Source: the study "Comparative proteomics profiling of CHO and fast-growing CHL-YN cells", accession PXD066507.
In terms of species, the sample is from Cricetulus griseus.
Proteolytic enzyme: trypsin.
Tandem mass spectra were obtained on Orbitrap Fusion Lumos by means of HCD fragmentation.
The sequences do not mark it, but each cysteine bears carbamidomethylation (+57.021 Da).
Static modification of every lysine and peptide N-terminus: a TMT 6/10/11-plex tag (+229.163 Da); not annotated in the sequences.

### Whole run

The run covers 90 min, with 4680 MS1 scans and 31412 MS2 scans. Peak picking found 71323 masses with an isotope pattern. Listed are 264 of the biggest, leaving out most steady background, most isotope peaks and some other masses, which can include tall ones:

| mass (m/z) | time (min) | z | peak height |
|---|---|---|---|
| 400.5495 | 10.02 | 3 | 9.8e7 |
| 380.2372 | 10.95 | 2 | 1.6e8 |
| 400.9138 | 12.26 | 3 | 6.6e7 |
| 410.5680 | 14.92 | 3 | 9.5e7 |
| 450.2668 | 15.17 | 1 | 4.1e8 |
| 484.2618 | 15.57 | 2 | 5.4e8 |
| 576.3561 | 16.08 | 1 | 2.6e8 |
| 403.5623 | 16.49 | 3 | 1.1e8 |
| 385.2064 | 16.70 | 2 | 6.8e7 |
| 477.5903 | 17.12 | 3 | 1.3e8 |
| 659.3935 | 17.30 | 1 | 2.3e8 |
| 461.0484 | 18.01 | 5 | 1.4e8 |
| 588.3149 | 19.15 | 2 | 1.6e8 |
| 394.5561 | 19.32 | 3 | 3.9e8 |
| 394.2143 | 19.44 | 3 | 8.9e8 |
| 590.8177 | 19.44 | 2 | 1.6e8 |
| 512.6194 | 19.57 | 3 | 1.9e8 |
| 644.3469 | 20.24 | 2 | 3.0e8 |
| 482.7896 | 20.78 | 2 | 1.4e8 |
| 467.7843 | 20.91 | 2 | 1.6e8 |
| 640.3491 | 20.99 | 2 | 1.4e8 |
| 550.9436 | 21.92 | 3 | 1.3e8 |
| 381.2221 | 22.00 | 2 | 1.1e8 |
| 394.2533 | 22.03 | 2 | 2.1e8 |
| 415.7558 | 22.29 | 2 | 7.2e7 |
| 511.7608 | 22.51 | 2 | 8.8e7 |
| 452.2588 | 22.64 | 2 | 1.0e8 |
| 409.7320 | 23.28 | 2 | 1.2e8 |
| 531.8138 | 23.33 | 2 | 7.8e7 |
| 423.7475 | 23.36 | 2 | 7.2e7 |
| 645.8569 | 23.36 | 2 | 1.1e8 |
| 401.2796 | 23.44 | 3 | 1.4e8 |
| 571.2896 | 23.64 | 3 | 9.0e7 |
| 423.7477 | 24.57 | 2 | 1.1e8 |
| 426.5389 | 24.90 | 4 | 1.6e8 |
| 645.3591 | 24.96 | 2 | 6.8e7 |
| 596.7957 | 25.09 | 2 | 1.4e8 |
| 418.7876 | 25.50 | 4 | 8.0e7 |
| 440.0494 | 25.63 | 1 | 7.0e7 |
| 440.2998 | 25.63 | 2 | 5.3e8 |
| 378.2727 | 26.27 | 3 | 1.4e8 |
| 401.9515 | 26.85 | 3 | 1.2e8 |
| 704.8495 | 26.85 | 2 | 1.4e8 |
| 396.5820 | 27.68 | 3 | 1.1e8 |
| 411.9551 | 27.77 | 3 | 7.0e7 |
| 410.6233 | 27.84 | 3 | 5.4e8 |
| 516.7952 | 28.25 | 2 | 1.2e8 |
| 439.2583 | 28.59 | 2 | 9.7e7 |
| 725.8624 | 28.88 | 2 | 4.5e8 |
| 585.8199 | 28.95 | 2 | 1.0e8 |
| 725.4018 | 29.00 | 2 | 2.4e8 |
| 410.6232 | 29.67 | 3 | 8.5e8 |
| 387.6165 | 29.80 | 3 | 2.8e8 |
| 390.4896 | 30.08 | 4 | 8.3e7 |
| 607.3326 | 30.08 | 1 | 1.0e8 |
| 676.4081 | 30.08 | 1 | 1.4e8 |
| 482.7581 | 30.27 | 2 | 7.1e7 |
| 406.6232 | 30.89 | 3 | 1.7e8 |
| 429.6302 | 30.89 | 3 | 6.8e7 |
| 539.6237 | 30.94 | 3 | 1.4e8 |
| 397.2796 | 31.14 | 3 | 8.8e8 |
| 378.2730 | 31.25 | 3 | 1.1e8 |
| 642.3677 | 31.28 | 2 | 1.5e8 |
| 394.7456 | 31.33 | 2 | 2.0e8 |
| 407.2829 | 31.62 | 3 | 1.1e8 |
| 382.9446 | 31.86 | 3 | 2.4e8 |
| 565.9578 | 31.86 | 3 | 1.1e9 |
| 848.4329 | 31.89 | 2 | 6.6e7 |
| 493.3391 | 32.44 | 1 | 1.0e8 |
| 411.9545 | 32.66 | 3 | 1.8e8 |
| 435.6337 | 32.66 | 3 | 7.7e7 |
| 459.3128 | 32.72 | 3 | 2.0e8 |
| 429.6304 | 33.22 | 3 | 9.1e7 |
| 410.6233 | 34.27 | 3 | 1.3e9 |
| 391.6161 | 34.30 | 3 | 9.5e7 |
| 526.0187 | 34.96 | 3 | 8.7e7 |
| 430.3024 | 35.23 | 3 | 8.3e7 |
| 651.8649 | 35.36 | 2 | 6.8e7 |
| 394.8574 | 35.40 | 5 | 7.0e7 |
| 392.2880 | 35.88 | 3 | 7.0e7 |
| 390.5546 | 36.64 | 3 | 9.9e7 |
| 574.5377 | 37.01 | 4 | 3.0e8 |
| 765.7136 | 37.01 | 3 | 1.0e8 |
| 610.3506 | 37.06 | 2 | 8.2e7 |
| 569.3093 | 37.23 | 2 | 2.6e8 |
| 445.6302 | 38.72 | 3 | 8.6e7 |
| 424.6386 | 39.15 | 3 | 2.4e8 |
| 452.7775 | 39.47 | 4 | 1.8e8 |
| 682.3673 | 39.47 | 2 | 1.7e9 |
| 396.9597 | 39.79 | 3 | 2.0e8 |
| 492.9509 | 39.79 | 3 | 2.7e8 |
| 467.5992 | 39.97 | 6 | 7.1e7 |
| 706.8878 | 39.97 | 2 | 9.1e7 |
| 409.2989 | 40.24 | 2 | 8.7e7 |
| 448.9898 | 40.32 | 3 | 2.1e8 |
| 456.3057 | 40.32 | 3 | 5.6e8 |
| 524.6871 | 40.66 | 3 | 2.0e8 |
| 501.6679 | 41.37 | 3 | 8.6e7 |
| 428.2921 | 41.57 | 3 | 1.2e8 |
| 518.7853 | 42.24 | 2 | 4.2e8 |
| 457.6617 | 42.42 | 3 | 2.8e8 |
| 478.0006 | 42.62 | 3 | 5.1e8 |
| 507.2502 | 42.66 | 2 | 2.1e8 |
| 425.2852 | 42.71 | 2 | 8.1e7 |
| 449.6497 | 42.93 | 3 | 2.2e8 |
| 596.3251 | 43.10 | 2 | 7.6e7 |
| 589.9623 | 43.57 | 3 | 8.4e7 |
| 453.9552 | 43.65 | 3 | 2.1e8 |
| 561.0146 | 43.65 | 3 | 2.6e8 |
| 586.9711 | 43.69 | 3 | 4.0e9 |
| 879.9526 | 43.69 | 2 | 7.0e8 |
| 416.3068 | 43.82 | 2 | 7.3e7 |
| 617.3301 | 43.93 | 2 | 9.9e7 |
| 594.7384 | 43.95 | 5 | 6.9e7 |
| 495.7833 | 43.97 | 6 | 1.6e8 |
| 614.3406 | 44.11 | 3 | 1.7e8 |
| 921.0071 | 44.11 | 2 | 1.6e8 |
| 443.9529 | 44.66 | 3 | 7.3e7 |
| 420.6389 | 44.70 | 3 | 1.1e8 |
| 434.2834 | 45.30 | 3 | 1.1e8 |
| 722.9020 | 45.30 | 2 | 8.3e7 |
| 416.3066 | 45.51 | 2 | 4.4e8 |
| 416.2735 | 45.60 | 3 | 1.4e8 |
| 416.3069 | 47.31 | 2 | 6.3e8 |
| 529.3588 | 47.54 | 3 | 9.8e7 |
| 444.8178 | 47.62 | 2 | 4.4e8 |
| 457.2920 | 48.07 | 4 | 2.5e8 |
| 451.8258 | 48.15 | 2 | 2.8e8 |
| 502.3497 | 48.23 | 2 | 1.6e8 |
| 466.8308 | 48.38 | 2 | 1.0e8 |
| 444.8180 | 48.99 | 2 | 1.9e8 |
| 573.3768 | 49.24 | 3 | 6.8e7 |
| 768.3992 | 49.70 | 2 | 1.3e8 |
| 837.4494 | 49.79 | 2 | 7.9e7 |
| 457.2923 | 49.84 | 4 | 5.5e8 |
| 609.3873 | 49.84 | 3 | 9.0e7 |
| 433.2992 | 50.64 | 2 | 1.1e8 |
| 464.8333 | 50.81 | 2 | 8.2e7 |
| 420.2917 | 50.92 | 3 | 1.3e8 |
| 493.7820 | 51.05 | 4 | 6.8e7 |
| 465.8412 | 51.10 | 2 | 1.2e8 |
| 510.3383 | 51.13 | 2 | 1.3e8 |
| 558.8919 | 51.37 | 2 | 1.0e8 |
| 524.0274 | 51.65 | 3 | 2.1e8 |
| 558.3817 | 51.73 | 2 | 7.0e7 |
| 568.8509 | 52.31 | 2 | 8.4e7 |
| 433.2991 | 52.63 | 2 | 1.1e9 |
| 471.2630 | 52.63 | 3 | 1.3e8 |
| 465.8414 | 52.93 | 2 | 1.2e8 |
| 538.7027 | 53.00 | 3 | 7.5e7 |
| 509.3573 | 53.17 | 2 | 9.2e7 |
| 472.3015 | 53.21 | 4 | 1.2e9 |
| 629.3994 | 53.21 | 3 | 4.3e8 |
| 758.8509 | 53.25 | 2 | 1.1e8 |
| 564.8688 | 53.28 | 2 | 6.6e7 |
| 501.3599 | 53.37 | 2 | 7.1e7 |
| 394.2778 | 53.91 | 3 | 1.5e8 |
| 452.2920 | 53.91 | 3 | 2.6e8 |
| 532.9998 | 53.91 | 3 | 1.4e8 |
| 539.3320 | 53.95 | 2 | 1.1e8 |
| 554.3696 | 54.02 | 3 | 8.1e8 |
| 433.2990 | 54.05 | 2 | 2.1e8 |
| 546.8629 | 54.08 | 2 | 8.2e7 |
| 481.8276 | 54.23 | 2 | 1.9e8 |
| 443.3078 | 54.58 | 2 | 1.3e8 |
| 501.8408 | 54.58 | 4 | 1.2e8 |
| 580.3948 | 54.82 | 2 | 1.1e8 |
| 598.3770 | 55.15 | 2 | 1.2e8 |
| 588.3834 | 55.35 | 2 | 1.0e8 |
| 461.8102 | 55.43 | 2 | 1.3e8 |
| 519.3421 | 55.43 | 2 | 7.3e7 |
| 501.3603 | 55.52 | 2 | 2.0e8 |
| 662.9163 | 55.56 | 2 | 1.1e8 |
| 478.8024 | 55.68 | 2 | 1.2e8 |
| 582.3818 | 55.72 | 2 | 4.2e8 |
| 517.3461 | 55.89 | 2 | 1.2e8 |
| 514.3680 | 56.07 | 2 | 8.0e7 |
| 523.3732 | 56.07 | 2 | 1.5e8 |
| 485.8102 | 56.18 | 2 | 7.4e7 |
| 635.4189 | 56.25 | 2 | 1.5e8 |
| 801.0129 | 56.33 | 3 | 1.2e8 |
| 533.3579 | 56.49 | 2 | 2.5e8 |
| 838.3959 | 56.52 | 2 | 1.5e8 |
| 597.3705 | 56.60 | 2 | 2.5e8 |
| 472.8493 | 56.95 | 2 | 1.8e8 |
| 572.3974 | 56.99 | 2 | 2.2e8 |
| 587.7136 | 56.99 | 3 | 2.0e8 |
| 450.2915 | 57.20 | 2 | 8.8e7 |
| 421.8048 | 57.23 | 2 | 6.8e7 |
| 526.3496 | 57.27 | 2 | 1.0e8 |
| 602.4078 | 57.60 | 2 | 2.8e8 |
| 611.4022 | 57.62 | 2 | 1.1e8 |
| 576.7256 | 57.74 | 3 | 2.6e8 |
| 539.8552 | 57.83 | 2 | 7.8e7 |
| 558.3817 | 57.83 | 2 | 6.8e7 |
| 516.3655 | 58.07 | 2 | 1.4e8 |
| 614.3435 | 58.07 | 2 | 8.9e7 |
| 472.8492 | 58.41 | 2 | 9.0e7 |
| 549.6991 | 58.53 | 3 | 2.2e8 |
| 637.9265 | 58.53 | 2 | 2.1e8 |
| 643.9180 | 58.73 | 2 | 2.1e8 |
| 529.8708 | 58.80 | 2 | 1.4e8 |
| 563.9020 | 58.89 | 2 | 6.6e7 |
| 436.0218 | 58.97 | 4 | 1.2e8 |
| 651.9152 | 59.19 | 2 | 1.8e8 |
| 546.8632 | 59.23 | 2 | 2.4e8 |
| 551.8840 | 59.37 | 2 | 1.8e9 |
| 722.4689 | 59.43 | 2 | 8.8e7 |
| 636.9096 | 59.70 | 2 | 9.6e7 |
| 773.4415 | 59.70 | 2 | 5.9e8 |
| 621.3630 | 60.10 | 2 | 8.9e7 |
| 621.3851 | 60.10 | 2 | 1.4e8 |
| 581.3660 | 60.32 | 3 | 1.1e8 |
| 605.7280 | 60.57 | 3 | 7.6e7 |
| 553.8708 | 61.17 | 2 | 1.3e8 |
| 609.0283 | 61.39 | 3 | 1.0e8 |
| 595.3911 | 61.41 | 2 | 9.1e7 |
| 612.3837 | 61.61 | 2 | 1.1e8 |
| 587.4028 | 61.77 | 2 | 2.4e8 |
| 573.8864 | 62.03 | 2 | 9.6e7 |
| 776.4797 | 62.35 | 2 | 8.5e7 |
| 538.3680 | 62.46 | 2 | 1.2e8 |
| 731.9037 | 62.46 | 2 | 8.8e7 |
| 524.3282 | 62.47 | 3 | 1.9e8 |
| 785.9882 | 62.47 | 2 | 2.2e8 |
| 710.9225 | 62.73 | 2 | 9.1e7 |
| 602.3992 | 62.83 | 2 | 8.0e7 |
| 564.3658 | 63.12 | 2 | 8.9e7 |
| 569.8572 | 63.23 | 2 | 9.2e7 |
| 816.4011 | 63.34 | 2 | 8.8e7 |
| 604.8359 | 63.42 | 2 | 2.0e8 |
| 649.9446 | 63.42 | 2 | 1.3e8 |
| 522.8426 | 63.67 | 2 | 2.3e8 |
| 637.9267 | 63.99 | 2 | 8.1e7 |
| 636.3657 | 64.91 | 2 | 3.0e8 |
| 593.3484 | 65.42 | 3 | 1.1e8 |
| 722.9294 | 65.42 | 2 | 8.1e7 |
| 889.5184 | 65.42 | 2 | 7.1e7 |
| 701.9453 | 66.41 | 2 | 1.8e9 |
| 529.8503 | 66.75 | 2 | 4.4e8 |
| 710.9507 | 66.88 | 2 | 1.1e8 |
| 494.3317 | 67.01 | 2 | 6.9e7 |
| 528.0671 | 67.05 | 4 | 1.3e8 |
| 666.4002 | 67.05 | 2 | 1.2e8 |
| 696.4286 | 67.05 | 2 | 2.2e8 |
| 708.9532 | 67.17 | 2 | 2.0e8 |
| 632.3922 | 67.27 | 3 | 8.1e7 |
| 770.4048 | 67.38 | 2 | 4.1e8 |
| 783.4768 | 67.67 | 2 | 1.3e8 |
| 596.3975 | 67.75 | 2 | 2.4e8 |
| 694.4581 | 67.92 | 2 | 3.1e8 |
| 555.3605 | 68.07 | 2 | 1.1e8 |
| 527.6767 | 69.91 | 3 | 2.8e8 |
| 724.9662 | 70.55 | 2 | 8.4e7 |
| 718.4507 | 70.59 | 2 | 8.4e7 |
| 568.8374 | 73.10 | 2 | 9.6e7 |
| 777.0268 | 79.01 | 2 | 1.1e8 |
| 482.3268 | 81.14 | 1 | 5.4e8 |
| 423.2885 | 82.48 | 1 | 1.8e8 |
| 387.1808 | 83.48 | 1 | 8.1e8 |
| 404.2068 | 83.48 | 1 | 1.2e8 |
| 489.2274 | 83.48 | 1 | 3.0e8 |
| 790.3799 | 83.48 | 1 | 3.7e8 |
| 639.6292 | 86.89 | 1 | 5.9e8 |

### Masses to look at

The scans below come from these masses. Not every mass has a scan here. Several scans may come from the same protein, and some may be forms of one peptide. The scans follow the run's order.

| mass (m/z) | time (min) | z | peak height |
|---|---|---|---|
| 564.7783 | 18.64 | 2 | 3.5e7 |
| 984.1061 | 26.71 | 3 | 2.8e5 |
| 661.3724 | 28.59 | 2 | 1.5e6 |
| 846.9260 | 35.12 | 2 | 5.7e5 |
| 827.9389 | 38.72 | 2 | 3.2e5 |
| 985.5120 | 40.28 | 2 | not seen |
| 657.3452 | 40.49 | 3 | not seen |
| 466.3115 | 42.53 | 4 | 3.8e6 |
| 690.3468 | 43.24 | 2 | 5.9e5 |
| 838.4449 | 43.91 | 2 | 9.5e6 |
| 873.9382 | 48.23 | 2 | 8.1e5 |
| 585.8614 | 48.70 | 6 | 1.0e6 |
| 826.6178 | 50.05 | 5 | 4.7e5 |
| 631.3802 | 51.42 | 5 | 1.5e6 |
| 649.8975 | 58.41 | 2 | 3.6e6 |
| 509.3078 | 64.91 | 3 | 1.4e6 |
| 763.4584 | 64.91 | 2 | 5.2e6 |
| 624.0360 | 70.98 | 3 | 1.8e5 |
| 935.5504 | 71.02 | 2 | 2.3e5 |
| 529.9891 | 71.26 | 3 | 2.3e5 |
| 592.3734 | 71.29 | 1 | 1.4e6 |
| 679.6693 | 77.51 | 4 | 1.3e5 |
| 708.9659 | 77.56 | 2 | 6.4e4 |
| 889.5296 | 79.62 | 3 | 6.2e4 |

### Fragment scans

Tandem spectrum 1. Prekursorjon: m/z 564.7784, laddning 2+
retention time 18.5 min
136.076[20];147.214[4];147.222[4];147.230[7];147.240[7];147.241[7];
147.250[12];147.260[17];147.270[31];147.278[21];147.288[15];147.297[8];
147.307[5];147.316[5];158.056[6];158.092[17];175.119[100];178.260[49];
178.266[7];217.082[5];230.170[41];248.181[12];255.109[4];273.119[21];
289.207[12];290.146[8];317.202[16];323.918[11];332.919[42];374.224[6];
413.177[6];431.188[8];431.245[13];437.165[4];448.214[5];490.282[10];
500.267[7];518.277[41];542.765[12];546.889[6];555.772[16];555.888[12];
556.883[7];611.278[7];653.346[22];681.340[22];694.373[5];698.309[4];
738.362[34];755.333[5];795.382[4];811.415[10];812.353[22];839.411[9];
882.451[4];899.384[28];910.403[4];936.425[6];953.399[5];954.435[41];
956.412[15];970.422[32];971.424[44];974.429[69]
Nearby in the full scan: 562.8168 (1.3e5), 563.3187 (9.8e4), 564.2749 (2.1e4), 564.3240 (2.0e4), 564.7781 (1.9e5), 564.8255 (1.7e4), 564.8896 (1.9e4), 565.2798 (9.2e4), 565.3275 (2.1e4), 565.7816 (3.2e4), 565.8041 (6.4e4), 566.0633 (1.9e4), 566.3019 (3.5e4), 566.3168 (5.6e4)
Assigned peaks: y1+ at 175.119 | y2+ at 290.146 | y4+ at 448.214 | y5+ at 611.278 | y6+ at 698.309 | y7+ at 755.333 | y8+ at 812.353 | b1+ at 317.202 | b2+ at 374.224 | b3+ at 431.245 | b4+ at 518.277 | b5+ at 681.340 | b6+ at 738.362 | b7+ at 839.411 | b8+ at 954.435 | y1-NH3+ at 158.092 | y2-NH3+ at 273.119 | y4-NH3+ at 431.188 | b4-H2O+ at 500.267 | b8-H2O+ at 936.425 | a1+ at 289.207 | a4+ at 490.282 | a5+ at 653.346 | a7+ at 811.415 | parent-H2O++ at 555.772 | int(TD) at 217.082 | int(YGTD) at 437.165 | immonium Y at 136.076 | cleaved tag at 230.170
Assignment: SGGSYGTDR
Match probability: 99%

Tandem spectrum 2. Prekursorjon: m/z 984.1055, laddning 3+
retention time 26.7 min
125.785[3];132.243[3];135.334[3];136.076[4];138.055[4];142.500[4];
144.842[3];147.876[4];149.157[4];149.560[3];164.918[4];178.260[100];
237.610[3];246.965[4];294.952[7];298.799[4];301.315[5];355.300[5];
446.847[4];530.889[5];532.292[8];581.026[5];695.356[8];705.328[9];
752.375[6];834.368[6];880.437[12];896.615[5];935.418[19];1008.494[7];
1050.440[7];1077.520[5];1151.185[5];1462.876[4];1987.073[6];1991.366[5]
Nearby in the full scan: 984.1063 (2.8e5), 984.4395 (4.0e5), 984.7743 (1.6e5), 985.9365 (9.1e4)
Assigned peaks: y8+ at 705.328 | y9+ at 834.368 | y10+ at 935.418 | y11+ at 1050.440 | b3+ at 532.292 | b4+ at 695.356 | b5+ at 752.375 | b6+ at 880.437 | b7+ at 1008.494 | b8-H2O+ at 1077.520 | immonium Y at 136.076
Assignment: QSSYGQQSYSNQGQQN(+0.98)TESSGGQGGR
Match probability: 85%

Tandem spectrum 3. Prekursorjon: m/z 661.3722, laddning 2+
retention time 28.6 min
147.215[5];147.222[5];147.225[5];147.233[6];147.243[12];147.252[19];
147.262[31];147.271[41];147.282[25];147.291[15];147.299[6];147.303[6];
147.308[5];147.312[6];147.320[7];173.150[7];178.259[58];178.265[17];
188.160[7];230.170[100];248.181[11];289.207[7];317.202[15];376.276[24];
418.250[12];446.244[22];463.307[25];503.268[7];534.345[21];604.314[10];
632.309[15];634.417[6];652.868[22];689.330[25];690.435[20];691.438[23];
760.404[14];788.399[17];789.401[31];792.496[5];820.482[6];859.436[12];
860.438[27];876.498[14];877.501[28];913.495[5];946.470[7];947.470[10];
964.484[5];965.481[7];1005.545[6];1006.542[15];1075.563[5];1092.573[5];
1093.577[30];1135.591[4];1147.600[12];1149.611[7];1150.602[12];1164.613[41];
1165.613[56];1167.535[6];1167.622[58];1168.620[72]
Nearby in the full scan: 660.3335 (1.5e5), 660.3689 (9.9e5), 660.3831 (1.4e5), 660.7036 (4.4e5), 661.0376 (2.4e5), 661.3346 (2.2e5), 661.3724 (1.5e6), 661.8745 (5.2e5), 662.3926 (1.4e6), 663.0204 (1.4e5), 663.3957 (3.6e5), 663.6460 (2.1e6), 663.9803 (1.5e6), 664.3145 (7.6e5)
Assigned peaks: y1+ at 376.276 | y2+ at 463.307 | y3+ at 534.345 | y5+ at 690.435 | y7+ at 876.498 | y8+ at 1005.545 | b1+ at 317.202 | b2+ at 446.244 | b3+ at 503.268 | b4+ at 632.309 | b5+ at 689.330 | b6+ at 788.399 | b7+ at 859.436 | b8+ at 946.470 | a1+ at 289.207 | a2+ at 418.250 | a4+ at 604.314 | a6+ at 760.404 | cleaved tag at 230.170
Assignment: SEGEGVASK
Match probability: 99%

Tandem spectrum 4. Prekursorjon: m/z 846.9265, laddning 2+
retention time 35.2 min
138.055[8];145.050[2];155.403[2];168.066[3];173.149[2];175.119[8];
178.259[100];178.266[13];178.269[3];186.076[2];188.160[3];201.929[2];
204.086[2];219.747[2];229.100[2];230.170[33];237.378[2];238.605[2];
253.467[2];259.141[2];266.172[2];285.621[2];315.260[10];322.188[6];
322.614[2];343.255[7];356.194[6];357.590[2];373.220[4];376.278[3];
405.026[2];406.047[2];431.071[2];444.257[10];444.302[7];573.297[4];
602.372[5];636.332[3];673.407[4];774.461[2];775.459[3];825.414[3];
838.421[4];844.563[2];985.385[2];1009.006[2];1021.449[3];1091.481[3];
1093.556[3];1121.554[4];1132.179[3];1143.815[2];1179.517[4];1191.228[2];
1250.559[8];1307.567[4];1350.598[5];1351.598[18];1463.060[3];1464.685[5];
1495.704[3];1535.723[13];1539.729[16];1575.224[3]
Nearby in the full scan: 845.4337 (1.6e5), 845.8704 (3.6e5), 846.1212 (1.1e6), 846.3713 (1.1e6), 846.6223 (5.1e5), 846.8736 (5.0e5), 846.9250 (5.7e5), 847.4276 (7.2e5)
Assigned peaks: y1+ at 175.119 | y3+ at 373.220 | y4+ at 444.257 | y5+ at 573.297 | y10+ at 1091.481 | y13+ at 1350.598 | b1+ at 343.255 | b2+ at 444.302 | b4+ at 602.372 | b5+ at 673.407 | b6+ at 774.461 | y2-NH3+ at 259.141 | y3-NH3+ at 356.194 | a1+ at 315.260 | parent-NH3++ at 838.421 | cleaved tag at 230.170
Assignment: ITASATCGEEAPTR
Match probability: 99%

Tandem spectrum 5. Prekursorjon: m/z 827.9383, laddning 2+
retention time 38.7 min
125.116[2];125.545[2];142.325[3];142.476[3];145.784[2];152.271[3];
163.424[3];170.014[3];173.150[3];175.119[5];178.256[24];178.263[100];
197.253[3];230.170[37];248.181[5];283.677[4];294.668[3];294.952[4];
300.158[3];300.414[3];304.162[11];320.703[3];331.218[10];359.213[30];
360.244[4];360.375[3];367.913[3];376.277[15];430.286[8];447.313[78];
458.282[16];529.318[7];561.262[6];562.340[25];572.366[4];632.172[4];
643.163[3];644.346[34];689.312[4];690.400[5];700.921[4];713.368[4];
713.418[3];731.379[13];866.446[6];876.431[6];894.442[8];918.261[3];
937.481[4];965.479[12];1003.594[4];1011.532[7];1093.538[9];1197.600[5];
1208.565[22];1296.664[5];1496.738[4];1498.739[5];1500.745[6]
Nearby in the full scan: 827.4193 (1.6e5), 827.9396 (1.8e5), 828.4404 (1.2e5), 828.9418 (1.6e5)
Assigned peaks: y1+ at 376.277 | y2+ at 447.313 | y3+ at 562.340 | y4+ at 690.400 | y7+ at 1011.532 | y9+ at 1197.600 | y10+ at 1296.664 | b1+ at 359.213 | b2+ at 458.282 | b3+ at 529.318 | b4+ at 644.346 | b5+ at 731.379 | b6+ at 894.442 | b7+ at 965.479 | b8+ at 1093.538 | b9+ at 1208.565 | b5-H2O+ at 713.368 | b6-H2O+ at 876.431 | a1+ at 331.218 | a2+ at 430.286 | a6+ at 866.446 | a7+ at 937.481 | cleaved tag at 230.170
Assignment: EVADSYAQN(+0.98)AK
Match probability: 99%

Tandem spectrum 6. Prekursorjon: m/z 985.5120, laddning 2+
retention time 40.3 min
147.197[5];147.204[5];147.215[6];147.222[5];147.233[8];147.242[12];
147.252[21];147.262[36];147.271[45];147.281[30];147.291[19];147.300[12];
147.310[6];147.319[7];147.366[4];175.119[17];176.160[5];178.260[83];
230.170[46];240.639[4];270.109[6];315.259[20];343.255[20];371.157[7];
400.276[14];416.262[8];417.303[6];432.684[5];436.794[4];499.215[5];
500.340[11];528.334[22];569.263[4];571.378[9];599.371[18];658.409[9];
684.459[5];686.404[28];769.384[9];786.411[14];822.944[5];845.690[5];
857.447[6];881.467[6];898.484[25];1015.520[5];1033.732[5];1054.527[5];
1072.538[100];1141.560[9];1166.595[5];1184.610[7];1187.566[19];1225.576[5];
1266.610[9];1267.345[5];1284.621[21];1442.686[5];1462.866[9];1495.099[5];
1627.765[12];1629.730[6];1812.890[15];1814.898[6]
Assigned peaks: y1+ at 175.119 | y3+ at 416.262 | y7+ at 786.411 | y8+ at 857.447 | y10+ at 1015.520 | y11+ at 1072.538 | y12+ at 1187.566 | y13+ at 1284.621 | y15+ at 1442.686 | y17+ at 1627.765 | b1+ at 343.255 | b2+ at 400.276 | b3+ at 528.334 | b4+ at 599.371 | b5+ at 686.404 | b7+ at 898.484 | b11+ at 1184.610 | y7-NH3+ at 769.384 | y11-H2O+ at 1054.527 | y13-H2O+ at 1266.610 | b11-H2O+ at 1166.595 | a1+ at 315.259 | a3+ at 500.340 | a4+ at 571.378 | a5+ at 658.409 | int(PDG) at 270.109 | int(ASPD) at 371.157 | int(PSGEQ) at 499.215 | cleaved tag at 230.170
Assignment: IGQASPDGASAPSGEQLR
Match probability: 99%

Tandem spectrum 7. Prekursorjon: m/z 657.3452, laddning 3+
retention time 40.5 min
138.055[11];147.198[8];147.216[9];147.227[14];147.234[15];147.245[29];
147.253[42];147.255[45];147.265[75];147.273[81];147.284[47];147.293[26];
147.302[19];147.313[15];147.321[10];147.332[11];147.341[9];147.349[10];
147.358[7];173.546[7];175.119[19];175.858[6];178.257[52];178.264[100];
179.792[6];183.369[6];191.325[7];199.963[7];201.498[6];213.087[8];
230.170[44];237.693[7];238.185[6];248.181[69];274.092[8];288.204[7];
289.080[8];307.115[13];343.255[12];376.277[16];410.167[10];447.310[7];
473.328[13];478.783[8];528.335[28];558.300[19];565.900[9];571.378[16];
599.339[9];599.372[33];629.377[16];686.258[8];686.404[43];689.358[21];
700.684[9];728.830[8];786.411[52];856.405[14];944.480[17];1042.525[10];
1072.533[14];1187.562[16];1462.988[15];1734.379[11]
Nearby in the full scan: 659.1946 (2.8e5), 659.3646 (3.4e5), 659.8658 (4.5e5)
The same neutral mass as scan 6, at another charge and at about the same time. The peaks in common include scan 6's b1+, b3+, b4+, b5+, y1+, y7+, y11+ and y12+.
Assigned peaks: y1+ at 175.119 | y2+ at 288.204 | y6+ at 689.358 | y7+ at 786.411 | y9+ at 944.480 | y11+ at 1072.533 | y12+ at 1187.562 | b1+ at 343.255 | b3+ at 528.335 | b4+ at 599.372 | b5+ at 686.404 | a4+ at 571.378 | cleaved tag at 230.170
Assignment: IGQASPDGASAPSGEQLR
Match probability: 99%

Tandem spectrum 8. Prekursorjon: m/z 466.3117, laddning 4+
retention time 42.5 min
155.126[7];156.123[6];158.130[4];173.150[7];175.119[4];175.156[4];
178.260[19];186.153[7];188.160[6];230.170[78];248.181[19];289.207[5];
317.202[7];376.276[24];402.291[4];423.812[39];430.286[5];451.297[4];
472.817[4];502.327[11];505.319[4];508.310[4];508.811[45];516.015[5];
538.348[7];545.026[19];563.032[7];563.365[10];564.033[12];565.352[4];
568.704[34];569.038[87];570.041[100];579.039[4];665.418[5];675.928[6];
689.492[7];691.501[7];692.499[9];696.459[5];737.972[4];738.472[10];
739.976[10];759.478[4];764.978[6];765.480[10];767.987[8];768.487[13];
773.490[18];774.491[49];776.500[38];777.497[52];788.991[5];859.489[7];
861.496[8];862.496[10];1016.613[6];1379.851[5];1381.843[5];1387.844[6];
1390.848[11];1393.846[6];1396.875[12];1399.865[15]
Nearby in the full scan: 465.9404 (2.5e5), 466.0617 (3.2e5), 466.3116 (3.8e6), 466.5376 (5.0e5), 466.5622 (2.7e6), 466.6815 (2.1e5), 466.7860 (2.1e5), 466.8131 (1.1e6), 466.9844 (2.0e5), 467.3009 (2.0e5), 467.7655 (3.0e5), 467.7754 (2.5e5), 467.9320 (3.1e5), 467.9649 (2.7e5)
Assigned peaks: y1+ at 376.276 | y3++ at 423.812 | y5++ at 538.348 | y7+++ at 516.015 | b1+ at 317.202 | b2+ at 430.286 | b4++ at 451.297 | b5+ at 1016.613 | b5++ at 508.811 | b6++ at 565.352 | y4-NH3++ at 472.817 | a1+ at 289.207 | a2+ at 402.291 | cleaved tag at 230.170
Assignment: SLKNDLKK
Match probability: 99%

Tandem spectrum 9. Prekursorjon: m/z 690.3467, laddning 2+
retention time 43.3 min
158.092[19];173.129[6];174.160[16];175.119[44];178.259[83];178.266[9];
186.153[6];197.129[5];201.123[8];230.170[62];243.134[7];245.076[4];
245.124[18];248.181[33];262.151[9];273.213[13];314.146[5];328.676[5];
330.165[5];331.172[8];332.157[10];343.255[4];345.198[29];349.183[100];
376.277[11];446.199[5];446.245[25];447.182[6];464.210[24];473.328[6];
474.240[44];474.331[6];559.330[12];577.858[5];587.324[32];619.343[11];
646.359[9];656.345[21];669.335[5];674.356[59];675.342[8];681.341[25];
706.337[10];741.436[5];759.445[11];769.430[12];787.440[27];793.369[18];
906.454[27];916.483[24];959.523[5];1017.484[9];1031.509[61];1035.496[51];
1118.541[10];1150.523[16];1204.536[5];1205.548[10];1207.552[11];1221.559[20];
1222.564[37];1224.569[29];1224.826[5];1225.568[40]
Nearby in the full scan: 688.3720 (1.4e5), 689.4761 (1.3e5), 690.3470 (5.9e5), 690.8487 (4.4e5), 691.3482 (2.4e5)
Assigned peaks: y1+ at 175.119 | y2+ at 262.151 | y3+ at 349.183 | y4+ at 464.210 | y6+ at 706.337 | y7+ at 793.369 | y8+ at 906.454 | y9+ at 1035.496 | b1+ at 345.198 | b2+ at 474.240 | b3+ at 587.324 | b4+ at 674.356 | b5+ at 787.440 | b6+ at 916.483 | b7+ at 1031.509 | b8+ at 1118.541 | y1-NH3+ at 158.092 | y2-NH3+ at 245.124 | y3-H2O+ at 331.172 | y3-NH3+ at 332.157 | y4-H2O+ at 446.199 | y4-NH3+ at 447.182 | y9-H2O+ at 1017.484 | b4-H2O+ at 656.345 | b5-H2O+ at 769.430 | a2+ at 446.245 | a3+ at 559.330 | a4+ at 646.359 | a5+ at 759.445 | parent-H2O++ at 681.341 | int(LS-CO) at 173.129 | int(LS) at 201.123 | int(EL) at 243.134 | int(ED) at 245.076 | int(ELS) at 330.165 | cleaved tag at 230.170
Assignment: DELSLEDSSR
Match probability: 99%

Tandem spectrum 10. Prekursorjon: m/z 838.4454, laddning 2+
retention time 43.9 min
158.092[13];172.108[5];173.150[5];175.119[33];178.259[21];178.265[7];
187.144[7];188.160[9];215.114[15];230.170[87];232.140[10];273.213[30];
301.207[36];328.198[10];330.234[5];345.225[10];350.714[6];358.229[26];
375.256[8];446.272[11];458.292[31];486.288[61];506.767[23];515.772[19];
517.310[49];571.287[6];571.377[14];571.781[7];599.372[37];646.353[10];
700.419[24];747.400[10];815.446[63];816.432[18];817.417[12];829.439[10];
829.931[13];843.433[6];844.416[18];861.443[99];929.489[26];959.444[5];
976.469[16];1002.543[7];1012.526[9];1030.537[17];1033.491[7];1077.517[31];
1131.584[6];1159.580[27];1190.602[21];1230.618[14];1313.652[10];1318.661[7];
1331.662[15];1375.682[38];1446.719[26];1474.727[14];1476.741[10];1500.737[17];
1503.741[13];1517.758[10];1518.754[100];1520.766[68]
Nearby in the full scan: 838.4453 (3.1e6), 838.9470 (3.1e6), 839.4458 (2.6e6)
Assigned peaks: y1+ at 175.119 | y2+ at 232.140 | y3+ at 345.225 | y4+ at 446.272 | y5+ at 517.310 | y6+ at 646.353 | y7+ at 747.400 | y8+ at 861.443 | y9+ at 976.469 | y10+ at 1077.517 | y11+ at 1190.602 | y12+ at 1318.661 | y13+ at 1375.682 | b1+ at 301.207 | b2+ at 358.229 | b3+ at 486.288 | b4+ at 599.372 | b5+ at 700.419 | b6+ at 815.446 | b7+ at 929.489 | b8+ at 1030.537 | b9+ at 1159.580 | b10+ at 1230.618 | b11+ at 1331.662 | y1-NH3+ at 158.092 | y2-NH3+ at 215.114 | y3-NH3+ at 328.198 | y8-H2O+ at 843.433 | y8-NH3+ at 844.416 | y9-NH3+ at 959.444 | b8-H2O+ at 1012.526 | b11-H2O+ at 1313.652 | a1+ at 273.213 | a2+ at 330.234 | a3+ at 458.292 | a4+ at 571.377 | a8+ at 1002.543 | a9+ at 1131.584 | parent-H2O++ at 829.439 | parent-NH3++ at 829.931 | cleaved tag at 230.170
Assignment: AGQLTDNTEATLGR
Match probability: 99%

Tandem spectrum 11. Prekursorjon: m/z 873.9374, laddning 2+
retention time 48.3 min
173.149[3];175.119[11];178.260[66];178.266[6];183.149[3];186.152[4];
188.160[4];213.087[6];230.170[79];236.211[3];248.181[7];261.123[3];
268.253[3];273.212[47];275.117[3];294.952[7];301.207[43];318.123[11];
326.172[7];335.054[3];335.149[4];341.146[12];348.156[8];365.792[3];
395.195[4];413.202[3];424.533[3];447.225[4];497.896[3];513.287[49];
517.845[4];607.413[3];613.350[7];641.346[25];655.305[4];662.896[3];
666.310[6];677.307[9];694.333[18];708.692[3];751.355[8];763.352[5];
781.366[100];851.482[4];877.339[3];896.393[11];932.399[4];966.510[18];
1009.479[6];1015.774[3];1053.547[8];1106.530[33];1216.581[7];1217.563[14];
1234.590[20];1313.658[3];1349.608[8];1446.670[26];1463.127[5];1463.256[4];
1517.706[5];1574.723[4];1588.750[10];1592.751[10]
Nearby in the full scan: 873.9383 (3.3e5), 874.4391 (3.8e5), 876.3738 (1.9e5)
Assigned peaks: y1+ at 175.119 | y2+ at 335.149 | y5+ at 694.333 | y6+ at 781.366 | y7+ at 896.393 | y8+ at 1009.479 | y9+ at 1106.530 | y10+ at 1234.590 | y11+ at 1349.608 | y12+ at 1446.670 | b1+ at 301.207 | b3+ at 513.287 | b4+ at 641.346 | b6+ at 851.482 | b7+ at 966.510 | b8+ at 1053.547 | b10+ at 1313.658 | y2-NH3+ at 318.123 | y5-NH3+ at 677.307 | y6-H2O+ at 763.352 | y10-H2O+ at 1216.581 | y10-NH3+ at 1217.563 | y11-H2O++ at 666.310 | a1+ at 273.212 | a4+ at 613.350 | int(PD) at 213.087 | int(PY) at 261.123 | int(PLD) at 326.172 | int(PDQ) at 341.146 | int(SPY) at 348.156 | int(PLDS) at 413.202 | int(SPYV) at 447.225 | cleaved tag at 230.170
Assignment: APDQPLDSPYVCR
Match probability: 99%

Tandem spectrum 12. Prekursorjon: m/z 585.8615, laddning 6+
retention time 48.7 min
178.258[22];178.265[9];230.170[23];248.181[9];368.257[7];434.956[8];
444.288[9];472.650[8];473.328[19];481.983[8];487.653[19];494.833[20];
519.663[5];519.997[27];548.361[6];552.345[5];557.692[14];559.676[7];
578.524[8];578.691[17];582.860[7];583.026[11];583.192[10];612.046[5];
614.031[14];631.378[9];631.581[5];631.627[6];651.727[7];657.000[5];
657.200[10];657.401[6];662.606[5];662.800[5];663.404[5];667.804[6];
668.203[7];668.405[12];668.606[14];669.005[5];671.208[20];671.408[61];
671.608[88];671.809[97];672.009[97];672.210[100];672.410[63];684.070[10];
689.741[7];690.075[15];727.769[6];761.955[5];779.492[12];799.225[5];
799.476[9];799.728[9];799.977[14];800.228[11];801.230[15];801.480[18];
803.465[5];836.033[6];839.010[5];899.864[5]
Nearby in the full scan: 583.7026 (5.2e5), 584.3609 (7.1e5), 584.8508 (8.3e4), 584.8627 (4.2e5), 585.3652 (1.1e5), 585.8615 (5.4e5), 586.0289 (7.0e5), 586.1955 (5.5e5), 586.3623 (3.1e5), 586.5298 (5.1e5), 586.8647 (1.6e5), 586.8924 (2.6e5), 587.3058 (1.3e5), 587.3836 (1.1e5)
Assigned peaks: y2+ at 473.328 | y5++ at 494.833 | y6++ at 552.345 | y7+++ at 487.653 | y9++ at 839.010 | y9+++ at 559.676 | y10+++ at 614.031 | y11+++ at 651.727 | y12+++ at 689.741 | y15+++ at 803.465 | b4+++ at 368.257 | b6+++ at 444.288 | b7+++ at 481.983 | b8++ at 779.492 | b8+++ at 519.997 | b9++ at 836.033 | b9+++ at 557.692 | b10+++ at 612.046 | b12+++ at 684.070 | parent-H2O^6 at 582.860 | parent-NH3^6 at 583.026 | cleaved tag at 230.170 | parent-NH3^6 iso1 at 583.192 | y12+++ iso1 at 690.075
Assignment: KTGKPMINLYTDKDTGKPK
Match probability: 99%

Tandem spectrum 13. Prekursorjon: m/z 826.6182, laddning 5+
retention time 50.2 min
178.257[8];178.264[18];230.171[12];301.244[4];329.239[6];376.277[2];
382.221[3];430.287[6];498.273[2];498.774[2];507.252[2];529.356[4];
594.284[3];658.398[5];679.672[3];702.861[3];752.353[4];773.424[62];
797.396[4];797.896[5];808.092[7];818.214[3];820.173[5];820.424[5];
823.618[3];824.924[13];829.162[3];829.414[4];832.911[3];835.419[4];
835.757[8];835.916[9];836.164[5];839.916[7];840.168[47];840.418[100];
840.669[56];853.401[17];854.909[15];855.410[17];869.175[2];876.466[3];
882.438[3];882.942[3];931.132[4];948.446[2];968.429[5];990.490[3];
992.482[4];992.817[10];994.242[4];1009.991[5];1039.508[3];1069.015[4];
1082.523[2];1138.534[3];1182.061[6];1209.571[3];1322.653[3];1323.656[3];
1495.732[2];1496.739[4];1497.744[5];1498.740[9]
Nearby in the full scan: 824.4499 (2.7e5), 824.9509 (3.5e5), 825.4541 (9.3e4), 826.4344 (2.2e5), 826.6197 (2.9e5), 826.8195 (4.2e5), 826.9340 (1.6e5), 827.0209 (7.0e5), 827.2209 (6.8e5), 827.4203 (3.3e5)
Assigned peaks: y5+ at 507.252 | y6+ at 594.284 | y8+ at 752.353 | y9+ at 853.401 | y10+ at 968.429 | y12+ at 1138.534 | y13+ at 1209.571 | y14+ at 1322.653 | y16++ at 797.396 | y17++ at 854.909 | y29+++ at 992.482 | b1+ at 329.239 | b2+ at 430.287 | b3+ at 529.356 | b4+ at 658.398 | b5+ at 773.424 | a1+ at 301.244 | int(PQR) at 382.221 | cleaved tag at 230.171 | y16++ iso1 at 797.896 | y17++ iso1 at 855.410 | y29+++ iso1 at 992.817 | y14+ iso1 at 1323.656
Assignment: VTVEDPQRPSSSVRPEQLADDRDLAGIDTGTSASSSR
Match probability: 90%

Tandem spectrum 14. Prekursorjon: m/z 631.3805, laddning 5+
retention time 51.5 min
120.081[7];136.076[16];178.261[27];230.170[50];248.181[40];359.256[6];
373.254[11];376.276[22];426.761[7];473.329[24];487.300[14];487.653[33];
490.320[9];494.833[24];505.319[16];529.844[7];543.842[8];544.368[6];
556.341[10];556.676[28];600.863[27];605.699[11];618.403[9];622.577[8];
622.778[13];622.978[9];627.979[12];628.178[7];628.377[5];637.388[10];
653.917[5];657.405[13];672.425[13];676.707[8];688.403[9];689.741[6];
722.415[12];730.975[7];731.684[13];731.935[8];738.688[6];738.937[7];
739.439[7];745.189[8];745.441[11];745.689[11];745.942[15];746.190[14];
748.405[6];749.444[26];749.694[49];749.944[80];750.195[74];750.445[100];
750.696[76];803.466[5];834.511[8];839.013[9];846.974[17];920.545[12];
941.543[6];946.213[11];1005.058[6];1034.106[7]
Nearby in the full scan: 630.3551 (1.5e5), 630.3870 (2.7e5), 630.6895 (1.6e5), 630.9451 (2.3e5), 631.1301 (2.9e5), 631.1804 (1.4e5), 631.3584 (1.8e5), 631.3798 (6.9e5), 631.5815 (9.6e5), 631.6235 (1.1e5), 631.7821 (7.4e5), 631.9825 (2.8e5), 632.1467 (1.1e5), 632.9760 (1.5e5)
Relative to scan 12, this peptide measures about 357.26 Da lighter. Shared peaks include that scan's y2+, y5++, y7+++, y9++, y12+++ and y15+++. Moved by the same mass, divided by the ion's charge: scan 12's b8++ to 600.863 (b7++ here), b9++ to 657.405 (b8++ here).
Assigned peaks: y1+ at 376.276 | y2+ at 473.329 | y5++ at 494.833 | y7++ at 730.975 | y7+++ at 487.653 | y9++ at 839.013 | y10++ at 920.545 | y12++ at 1034.106 | y12+++ at 689.741 | y15+++ at 803.466 | b3++ at 373.254 | b5++ at 487.300 | b6++ at 543.842 | b7++ at 600.863 | b8++ at 657.405 | b9++ at 738.937 | b11++ at 846.974 | b13+++ at 722.415 | parent-NH3^5 at 627.979 | immonium Y at 136.076 | cleaved tag at 230.170 | parent-NH3^5 iso1 at 628.178 | parent-NH3^5 iso2 at 628.377 | b9++ iso1 at 739.439
Assignment: TGKPMINLYTDKDTGKPK
Match probability: 99%

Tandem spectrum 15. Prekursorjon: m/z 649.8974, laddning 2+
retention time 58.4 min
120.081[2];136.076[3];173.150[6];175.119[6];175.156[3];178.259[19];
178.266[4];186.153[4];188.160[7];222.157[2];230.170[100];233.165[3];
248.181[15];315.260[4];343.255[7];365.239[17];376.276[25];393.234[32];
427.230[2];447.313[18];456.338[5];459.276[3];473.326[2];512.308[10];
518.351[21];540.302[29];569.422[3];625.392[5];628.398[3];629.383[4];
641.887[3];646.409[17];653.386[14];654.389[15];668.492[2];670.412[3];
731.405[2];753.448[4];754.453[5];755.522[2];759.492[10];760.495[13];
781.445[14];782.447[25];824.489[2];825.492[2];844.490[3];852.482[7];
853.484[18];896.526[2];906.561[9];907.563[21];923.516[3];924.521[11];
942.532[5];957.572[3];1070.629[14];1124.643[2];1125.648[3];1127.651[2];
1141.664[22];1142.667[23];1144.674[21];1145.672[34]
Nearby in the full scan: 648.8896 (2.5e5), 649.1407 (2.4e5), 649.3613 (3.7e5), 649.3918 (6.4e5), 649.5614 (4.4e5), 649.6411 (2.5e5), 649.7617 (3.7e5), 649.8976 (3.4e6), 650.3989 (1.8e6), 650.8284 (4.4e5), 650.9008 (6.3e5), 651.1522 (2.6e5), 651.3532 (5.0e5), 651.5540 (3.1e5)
Assigned peaks: y1+ at 376.276 | y2+ at 447.313 | y3+ at 518.351 | y4+ at 646.409 | y5+ at 759.492 | y6+ at 906.561 | b1+ at 393.234 | b2+ at 540.302 | b3+ at 653.386 | b4+ at 781.445 | b5+ at 852.482 | b6+ at 923.516 | y4-H2O+ at 628.398 | y4-NH3+ at 629.383 | a1+ at 365.239 | a2+ at 512.308 | a3+ at 625.392 | a4+ at 753.448 | a5+ at 824.489 | immonium F at 120.081 | immonium Y at 136.076 | cleaved tag at 230.170
Assignment: YFLQAAK
Match probability: 99%

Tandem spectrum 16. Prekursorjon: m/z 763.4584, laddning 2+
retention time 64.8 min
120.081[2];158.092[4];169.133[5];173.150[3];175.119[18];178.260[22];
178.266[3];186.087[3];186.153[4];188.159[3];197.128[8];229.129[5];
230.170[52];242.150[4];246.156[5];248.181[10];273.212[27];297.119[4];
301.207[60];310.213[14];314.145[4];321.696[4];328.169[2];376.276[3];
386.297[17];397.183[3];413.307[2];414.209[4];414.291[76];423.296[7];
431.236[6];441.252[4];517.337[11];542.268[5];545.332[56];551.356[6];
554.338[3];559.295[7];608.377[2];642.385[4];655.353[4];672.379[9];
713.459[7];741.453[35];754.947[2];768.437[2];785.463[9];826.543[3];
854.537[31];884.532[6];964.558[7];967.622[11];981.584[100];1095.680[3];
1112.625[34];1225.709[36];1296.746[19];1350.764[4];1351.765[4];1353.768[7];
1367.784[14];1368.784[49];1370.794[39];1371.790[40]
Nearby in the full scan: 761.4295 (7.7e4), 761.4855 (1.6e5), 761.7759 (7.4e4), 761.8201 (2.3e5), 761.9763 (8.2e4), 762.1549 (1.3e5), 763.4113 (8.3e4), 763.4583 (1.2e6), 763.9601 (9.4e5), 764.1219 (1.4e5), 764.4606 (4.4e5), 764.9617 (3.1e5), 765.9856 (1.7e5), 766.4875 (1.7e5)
Assigned peaks: y1+ at 175.119 | y2+ at 246.156 | y4+ at 431.236 | y5+ at 559.295 | y6+ at 672.379 | y7+ at 785.463 | y8+ at 884.532 | y9+ at 981.584 | y10+ at 1112.625 | y11+ at 1225.709 | b1+ at 301.207 | b2+ at 414.291 | b3+ at 545.332 | b4+ at 642.385 | b5+ at 741.453 | b6+ at 854.537 | b7+ at 967.622 | b8+ at 1095.680 | y1-NH3+ at 158.092 | y2-NH3+ at 229.129 | y4-NH3+ at 414.209 | y5-NH3+ at 542.268 | y6-NH3+ at 655.353 | y7-NH3+ at 768.437 | y9-NH3+ at 964.558 | a1+ at 273.212 | a2+ at 386.297 | a3+ at 517.337 | a5+ at 713.459 | a6+ at 826.543 | parent-NH3++ at 754.947 | int(PV-CO) at 169.133 | int(QG) at 186.087 | int(PV) at 197.128 | int(LQ) at 242.150 | int(PVL) at 310.213 | int(QGQ) at 314.145 | int(MPV) at 328.169 | int(PVLL) at 423.296 | int(LMPV) at 441.252 | int(PVLLQ) at 551.356 | int(PVLLQG) at 608.377 | cleaved tag at 230.170
Assignment: ALMPVLLQGQAR
Match probability: 99%

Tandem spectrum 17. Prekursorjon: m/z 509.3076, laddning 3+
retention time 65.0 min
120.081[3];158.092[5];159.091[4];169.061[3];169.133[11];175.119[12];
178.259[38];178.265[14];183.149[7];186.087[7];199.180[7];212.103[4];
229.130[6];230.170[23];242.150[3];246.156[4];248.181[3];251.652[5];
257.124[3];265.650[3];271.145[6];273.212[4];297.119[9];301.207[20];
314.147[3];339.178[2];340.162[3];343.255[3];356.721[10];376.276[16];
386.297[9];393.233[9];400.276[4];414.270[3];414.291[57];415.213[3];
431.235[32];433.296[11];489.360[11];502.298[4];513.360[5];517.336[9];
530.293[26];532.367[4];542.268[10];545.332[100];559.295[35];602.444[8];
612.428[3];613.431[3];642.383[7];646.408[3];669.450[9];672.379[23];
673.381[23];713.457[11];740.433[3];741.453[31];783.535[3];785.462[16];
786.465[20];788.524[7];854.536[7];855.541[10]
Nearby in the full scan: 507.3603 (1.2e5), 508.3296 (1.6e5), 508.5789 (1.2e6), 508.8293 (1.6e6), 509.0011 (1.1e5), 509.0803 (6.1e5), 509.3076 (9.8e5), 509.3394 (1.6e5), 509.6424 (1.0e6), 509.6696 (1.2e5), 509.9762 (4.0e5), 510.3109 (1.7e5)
The same neutral mass as scan 16, in a different charge state and at about the same time. The peaks in common include scan 16's b5+, b6+, y1+, y2+, y4+, y5+, y6+ and y7+.
Assigned peaks: y1+ at 175.119 | y2+ at 246.156 | y4+ at 431.235 | y5+ at 559.295 | y6+ at 672.379 | y7+ at 785.462 | y7++ at 393.233 | b1+ at 301.207 | b2+ at 414.291 | b3+ at 545.332 | b4+ at 642.383 | b5+ at 741.453 | b6+ at 854.536 | y1-NH3+ at 158.092 | y2-NH3+ at 229.130 | y5-NH3+ at 542.268 | a1+ at 273.212 | a2+ at 386.297 | a3+ at 517.336 | a5+ at 713.457 | int(QG) at 186.087 | int(LQ) at 242.150 | int(GQA) at 257.124 | int(QGQ) at 314.147 | cleaved tag at 230.170
Assignment: ALMPVLLQGQAR
Match probability: 99%
Probable second peptide in the scan: IGIVGLPNVGK [z=3] - y1+ at 376.276 | b2+ at 400.276 | y2+ at 433.296 | b3+ at 513.360 | y3+ at 532.367 | b4+ at 612.428 | y4+ at 646.408 | b5+ at 669.450

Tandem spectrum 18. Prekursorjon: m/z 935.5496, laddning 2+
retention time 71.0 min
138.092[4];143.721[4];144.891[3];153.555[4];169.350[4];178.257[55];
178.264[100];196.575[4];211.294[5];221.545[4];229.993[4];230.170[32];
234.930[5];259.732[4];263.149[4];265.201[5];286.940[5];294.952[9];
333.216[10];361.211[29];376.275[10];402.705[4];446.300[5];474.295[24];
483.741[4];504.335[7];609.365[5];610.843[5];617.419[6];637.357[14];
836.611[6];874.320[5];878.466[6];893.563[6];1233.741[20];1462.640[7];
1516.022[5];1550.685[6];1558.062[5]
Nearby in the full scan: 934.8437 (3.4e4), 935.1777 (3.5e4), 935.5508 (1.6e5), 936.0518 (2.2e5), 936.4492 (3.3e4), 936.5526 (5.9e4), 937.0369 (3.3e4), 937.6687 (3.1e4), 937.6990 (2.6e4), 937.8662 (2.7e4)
Assigned peaks: y1+ at 376.275 | y2+ at 504.335 | y3+ at 617.419 | y5+ at 893.563 | y9+ at 1233.741 | b1+ at 361.211 | b2+ at 474.295 | b3+ at 637.357 | b6+ at 878.466 | a1+ at 333.216 | a2+ at 446.300 | a3+ at 609.365 | cleaved tag at 230.170
Assignment: MLYPGSVYLLQK
Match probability: 99%

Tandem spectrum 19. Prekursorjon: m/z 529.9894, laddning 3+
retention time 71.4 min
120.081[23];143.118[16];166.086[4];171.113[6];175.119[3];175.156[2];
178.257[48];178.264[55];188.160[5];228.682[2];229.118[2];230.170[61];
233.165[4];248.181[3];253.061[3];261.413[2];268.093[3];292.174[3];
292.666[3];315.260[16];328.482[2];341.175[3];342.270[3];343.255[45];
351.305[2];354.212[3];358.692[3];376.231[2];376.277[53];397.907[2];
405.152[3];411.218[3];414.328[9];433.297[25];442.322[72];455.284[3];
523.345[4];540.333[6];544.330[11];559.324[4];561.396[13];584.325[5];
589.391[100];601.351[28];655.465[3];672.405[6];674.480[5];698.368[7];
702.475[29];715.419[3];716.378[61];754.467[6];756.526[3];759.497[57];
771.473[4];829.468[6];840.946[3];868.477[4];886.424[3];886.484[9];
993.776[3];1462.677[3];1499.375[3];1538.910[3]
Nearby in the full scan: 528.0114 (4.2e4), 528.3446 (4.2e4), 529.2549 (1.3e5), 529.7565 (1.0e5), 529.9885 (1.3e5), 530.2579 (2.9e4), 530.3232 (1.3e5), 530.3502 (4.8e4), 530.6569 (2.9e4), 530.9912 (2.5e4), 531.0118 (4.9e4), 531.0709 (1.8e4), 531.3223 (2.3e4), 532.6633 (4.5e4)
Assigned peaks: y1+ at 376.277 | y2+ at 433.297 | y4+ at 601.351 | y5+ at 716.378 | y5++ at 358.692 | y6+ at 829.468 | y7+ at 886.484 | b1+ at 343.255 | b2+ at 442.322 | b3+ at 589.391 | b4+ at 702.475 | b5+ at 759.497 | y4-NH3+ at 584.325 | y4-NH3++ at 292.666 | y5-H2O+ at 698.368 | y7-H2O+ at 868.477 | a1+ at 315.260 | a2+ at 414.328 | a3+ at 561.396 | a4+ at 674.480 | int(LG-CO) at 143.118 | int(LG) at 171.113 | int(LD) at 229.118 | immonium F at 120.081 | cleaved tag at 230.170
Assignment: LVFLGLDN(-17.03)AGK
Match probability: 75%

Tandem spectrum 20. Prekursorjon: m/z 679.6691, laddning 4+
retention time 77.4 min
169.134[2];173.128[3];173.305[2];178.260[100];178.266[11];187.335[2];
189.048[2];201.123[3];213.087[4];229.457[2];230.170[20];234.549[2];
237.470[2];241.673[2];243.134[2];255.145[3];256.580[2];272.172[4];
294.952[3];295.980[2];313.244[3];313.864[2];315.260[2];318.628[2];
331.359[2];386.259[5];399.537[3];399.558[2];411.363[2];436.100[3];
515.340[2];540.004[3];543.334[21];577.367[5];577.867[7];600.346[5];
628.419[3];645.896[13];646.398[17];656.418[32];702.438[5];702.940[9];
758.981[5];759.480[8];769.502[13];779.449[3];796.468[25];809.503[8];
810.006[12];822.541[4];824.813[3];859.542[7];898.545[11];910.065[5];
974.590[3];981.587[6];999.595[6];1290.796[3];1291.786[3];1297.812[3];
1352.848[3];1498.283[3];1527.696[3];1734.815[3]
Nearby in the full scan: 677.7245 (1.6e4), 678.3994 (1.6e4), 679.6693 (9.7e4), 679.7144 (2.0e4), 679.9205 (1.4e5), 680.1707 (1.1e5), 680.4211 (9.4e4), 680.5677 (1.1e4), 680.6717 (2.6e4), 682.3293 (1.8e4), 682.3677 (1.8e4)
Assigned peaks: y2+ at 272.172 | y5+ at 600.346 | y7+ at 796.468 | y8++ at 577.367 | y9+ at 1290.796 | y9++ at 645.896 | y10++ at 702.438 | y11++ at 758.981 | y12++ at 809.503 | y12+++ at 540.004 | b3+ at 543.334 | b4+ at 656.418 | b5+ at 769.502 | b6+ at 898.545 | b7+ at 999.595 | y2-NH3+ at 255.145 | b7-H2O+ at 981.587 | a1+ at 315.260 | a3+ at 515.340 | a4+ at 628.419 | cleaved tag at 230.170 | y8++ iso1 at 577.867 | y9++ iso1 at 646.398 | y11++ iso1 at 759.480 | y12++ iso1 at 810.006
Assignment: IAELLETVTLIHKPVSLQPR
Match probability: 99%

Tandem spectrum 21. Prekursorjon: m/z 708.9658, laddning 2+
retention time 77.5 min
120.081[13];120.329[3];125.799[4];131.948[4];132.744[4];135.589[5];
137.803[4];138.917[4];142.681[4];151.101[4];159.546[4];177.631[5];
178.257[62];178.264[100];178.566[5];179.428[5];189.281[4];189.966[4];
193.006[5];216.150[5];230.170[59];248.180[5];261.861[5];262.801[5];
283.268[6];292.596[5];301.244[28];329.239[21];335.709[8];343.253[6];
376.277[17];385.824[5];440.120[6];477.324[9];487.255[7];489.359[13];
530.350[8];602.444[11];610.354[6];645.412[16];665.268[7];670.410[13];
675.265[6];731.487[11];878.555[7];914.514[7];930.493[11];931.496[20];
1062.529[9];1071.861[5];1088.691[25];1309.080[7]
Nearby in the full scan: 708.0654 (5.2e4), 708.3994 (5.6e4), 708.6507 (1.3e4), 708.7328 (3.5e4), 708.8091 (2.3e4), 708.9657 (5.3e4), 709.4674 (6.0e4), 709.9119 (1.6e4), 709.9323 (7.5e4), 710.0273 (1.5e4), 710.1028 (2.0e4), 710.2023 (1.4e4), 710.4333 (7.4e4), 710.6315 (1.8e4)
Assigned peaks: y1+ at 376.277 | y2+ at 489.359 | y3+ at 602.444 | y4+ at 731.487 | y5+ at 878.555 | y7+ at 1088.691 | b1+ at 329.239 | a1+ at 301.244 | int(PLFE) at 487.255 | immonium F at 120.081 | cleaved tag at 230.170
Assignment: VPLFEILK
Match probability: 99%

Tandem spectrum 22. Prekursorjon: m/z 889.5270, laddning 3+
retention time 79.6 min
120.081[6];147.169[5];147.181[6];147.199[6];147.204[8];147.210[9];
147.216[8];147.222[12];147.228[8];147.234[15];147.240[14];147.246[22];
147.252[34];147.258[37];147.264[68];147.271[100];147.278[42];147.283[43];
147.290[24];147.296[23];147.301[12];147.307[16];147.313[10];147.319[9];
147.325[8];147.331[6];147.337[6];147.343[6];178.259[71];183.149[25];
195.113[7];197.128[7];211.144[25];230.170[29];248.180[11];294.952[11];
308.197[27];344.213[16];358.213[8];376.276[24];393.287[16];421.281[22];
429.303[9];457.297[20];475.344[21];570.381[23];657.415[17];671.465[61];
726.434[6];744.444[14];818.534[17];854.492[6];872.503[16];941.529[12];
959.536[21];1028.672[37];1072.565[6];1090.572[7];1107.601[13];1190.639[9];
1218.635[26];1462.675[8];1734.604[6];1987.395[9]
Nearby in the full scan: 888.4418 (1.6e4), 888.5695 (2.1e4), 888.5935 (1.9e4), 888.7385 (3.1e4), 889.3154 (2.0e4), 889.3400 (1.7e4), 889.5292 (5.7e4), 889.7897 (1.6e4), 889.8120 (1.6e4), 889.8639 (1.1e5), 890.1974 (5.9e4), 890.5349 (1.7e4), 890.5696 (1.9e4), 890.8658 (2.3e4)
Assigned peaks: y1+ at 376.276 | y2+ at 475.344 | y4+ at 671.465 | y5+ at 818.534 | y7+ at 1028.672 | b1+ at 344.213 | b2+ at 457.297 | b3+ at 570.381 | b4+ at 657.415 | b5+ at 744.444 | b6+ at 872.503 | b7+ at 959.536 | b8+ at 1090.572 | b9+ at 1218.635 | b5-H2O+ at 726.434 | b6-H2O+ at 854.492 | b7-H2O+ at 941.529 | b8-H2O+ at 1072.565 | a2+ at 429.303 | a9+ at 1190.639 | int(PPI) at 308.197 | int(PLF) at 358.213 | int(PPII) at 421.281 | immonium F at 120.081 | cleaved tag at 230.170
Assignment: NILSSQSMQPPIIPLFPVVK
Match probability: 99%

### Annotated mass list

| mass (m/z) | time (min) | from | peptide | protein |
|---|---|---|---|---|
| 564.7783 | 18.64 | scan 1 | SGGSYGTDR | TATA-binding protein-associated factor 2N-like protein (A0A061I2P9) |
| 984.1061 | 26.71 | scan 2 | QSSYGQQSYSNQGQQN(+0.98)TESSGGQGGR | TATA-binding protein-associated factor 2N-like protein (A0A061I2P9) |
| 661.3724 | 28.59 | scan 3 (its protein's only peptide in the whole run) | SEGEGVASK | Xrn1 (rests on one peptide) |
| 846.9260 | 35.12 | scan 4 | ITASATCGEEAPTR | Lama5 |
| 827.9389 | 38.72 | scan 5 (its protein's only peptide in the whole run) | EVADSYAQN(+0.98)AK | Steep1 (rests on one peptide) |
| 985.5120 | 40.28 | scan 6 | IGQASPDGASAPSGEQLR | Lama5 |
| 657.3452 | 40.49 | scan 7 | IGQASPDGASAPSGEQLR | Lama5 |
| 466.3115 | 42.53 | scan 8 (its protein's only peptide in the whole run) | SLKNDLKK | Bcap31 (rests on one peptide) |
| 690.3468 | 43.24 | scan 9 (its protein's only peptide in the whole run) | DELSLEDSSR | Stim2 (rests on one peptide) |
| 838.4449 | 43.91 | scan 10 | AGQLTDNTEATLGR | Lama5 |
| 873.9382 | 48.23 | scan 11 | APDQPLDSPYVCR | Lama5 |
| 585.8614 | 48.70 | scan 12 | KTGKPMINLYTDKDTGKPK | TATA-binding protein-associated factor 2N-like protein (A0A061I2P9) |
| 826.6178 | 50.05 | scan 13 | VTVEDPQRPSSSVRPEQLADDRDLAGIDTGTSASSSR | Setx |
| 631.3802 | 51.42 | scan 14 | TGKPMINLYTDKDTGKPK | TATA-binding protein-associated factor 2N-like protein (A0A061I2P9) |
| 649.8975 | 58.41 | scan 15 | YFLQAAK | Xpnpep1 |
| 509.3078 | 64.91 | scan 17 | ALMPVLLQGQAR | Abhd16a |
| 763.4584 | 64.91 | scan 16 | ALMPVLLQGQAR | Abhd16a |
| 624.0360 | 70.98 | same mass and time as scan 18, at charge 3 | MLYPGSVYLLQK | Abhd16a |
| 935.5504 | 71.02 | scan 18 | MLYPGSVYLLQK | Abhd16a |
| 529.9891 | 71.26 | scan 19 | LVFLGLDN(-17.03)AGK (uncertain) | Sar1a, if the peptide is right |
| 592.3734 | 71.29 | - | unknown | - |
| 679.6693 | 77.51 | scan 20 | IAELLETVTLIHKPVSLQPR | Kelch-like protein 36 (A0A061IES5) |
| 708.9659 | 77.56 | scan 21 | VPLFEILK | Setx |
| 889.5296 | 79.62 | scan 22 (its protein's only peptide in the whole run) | NILSSQSMQPPIIPLFPVVK | Rapgef6 (rests on one peptide) |

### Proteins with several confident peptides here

- Scans 1, 2, 12 and 14: 4 peptides of TATA-binding protein-associated factor 2N-like protein (H671_7g18643, A0A061I2P9). These scans cover residues 96-121, 284-302 and 451-459 of its 605 residues.
- Scans 4, 6, 7, 10 and 11: 4 peptides of Laminin subunit alpha-5 (Lama5, G3HGW6). These scans cover residues 65-78, 422-434, 2263-2276 and 2298-2315 of its 3735 residues.
- Scans 13 and 21: 2 peptides of Probable helicase senataxin isoform X1 (Setx, A0A9J7G7R5). These scans cover residues 111-118 and 1151-1187 of its 2690 residues.
- Scans 16, 17 and 18: 2 peptides of Phosphatidylserine lipase ABHD16A (Abhd16a, A0A9J7J8F5). These scans cover residues 247-270 of its 585 residues.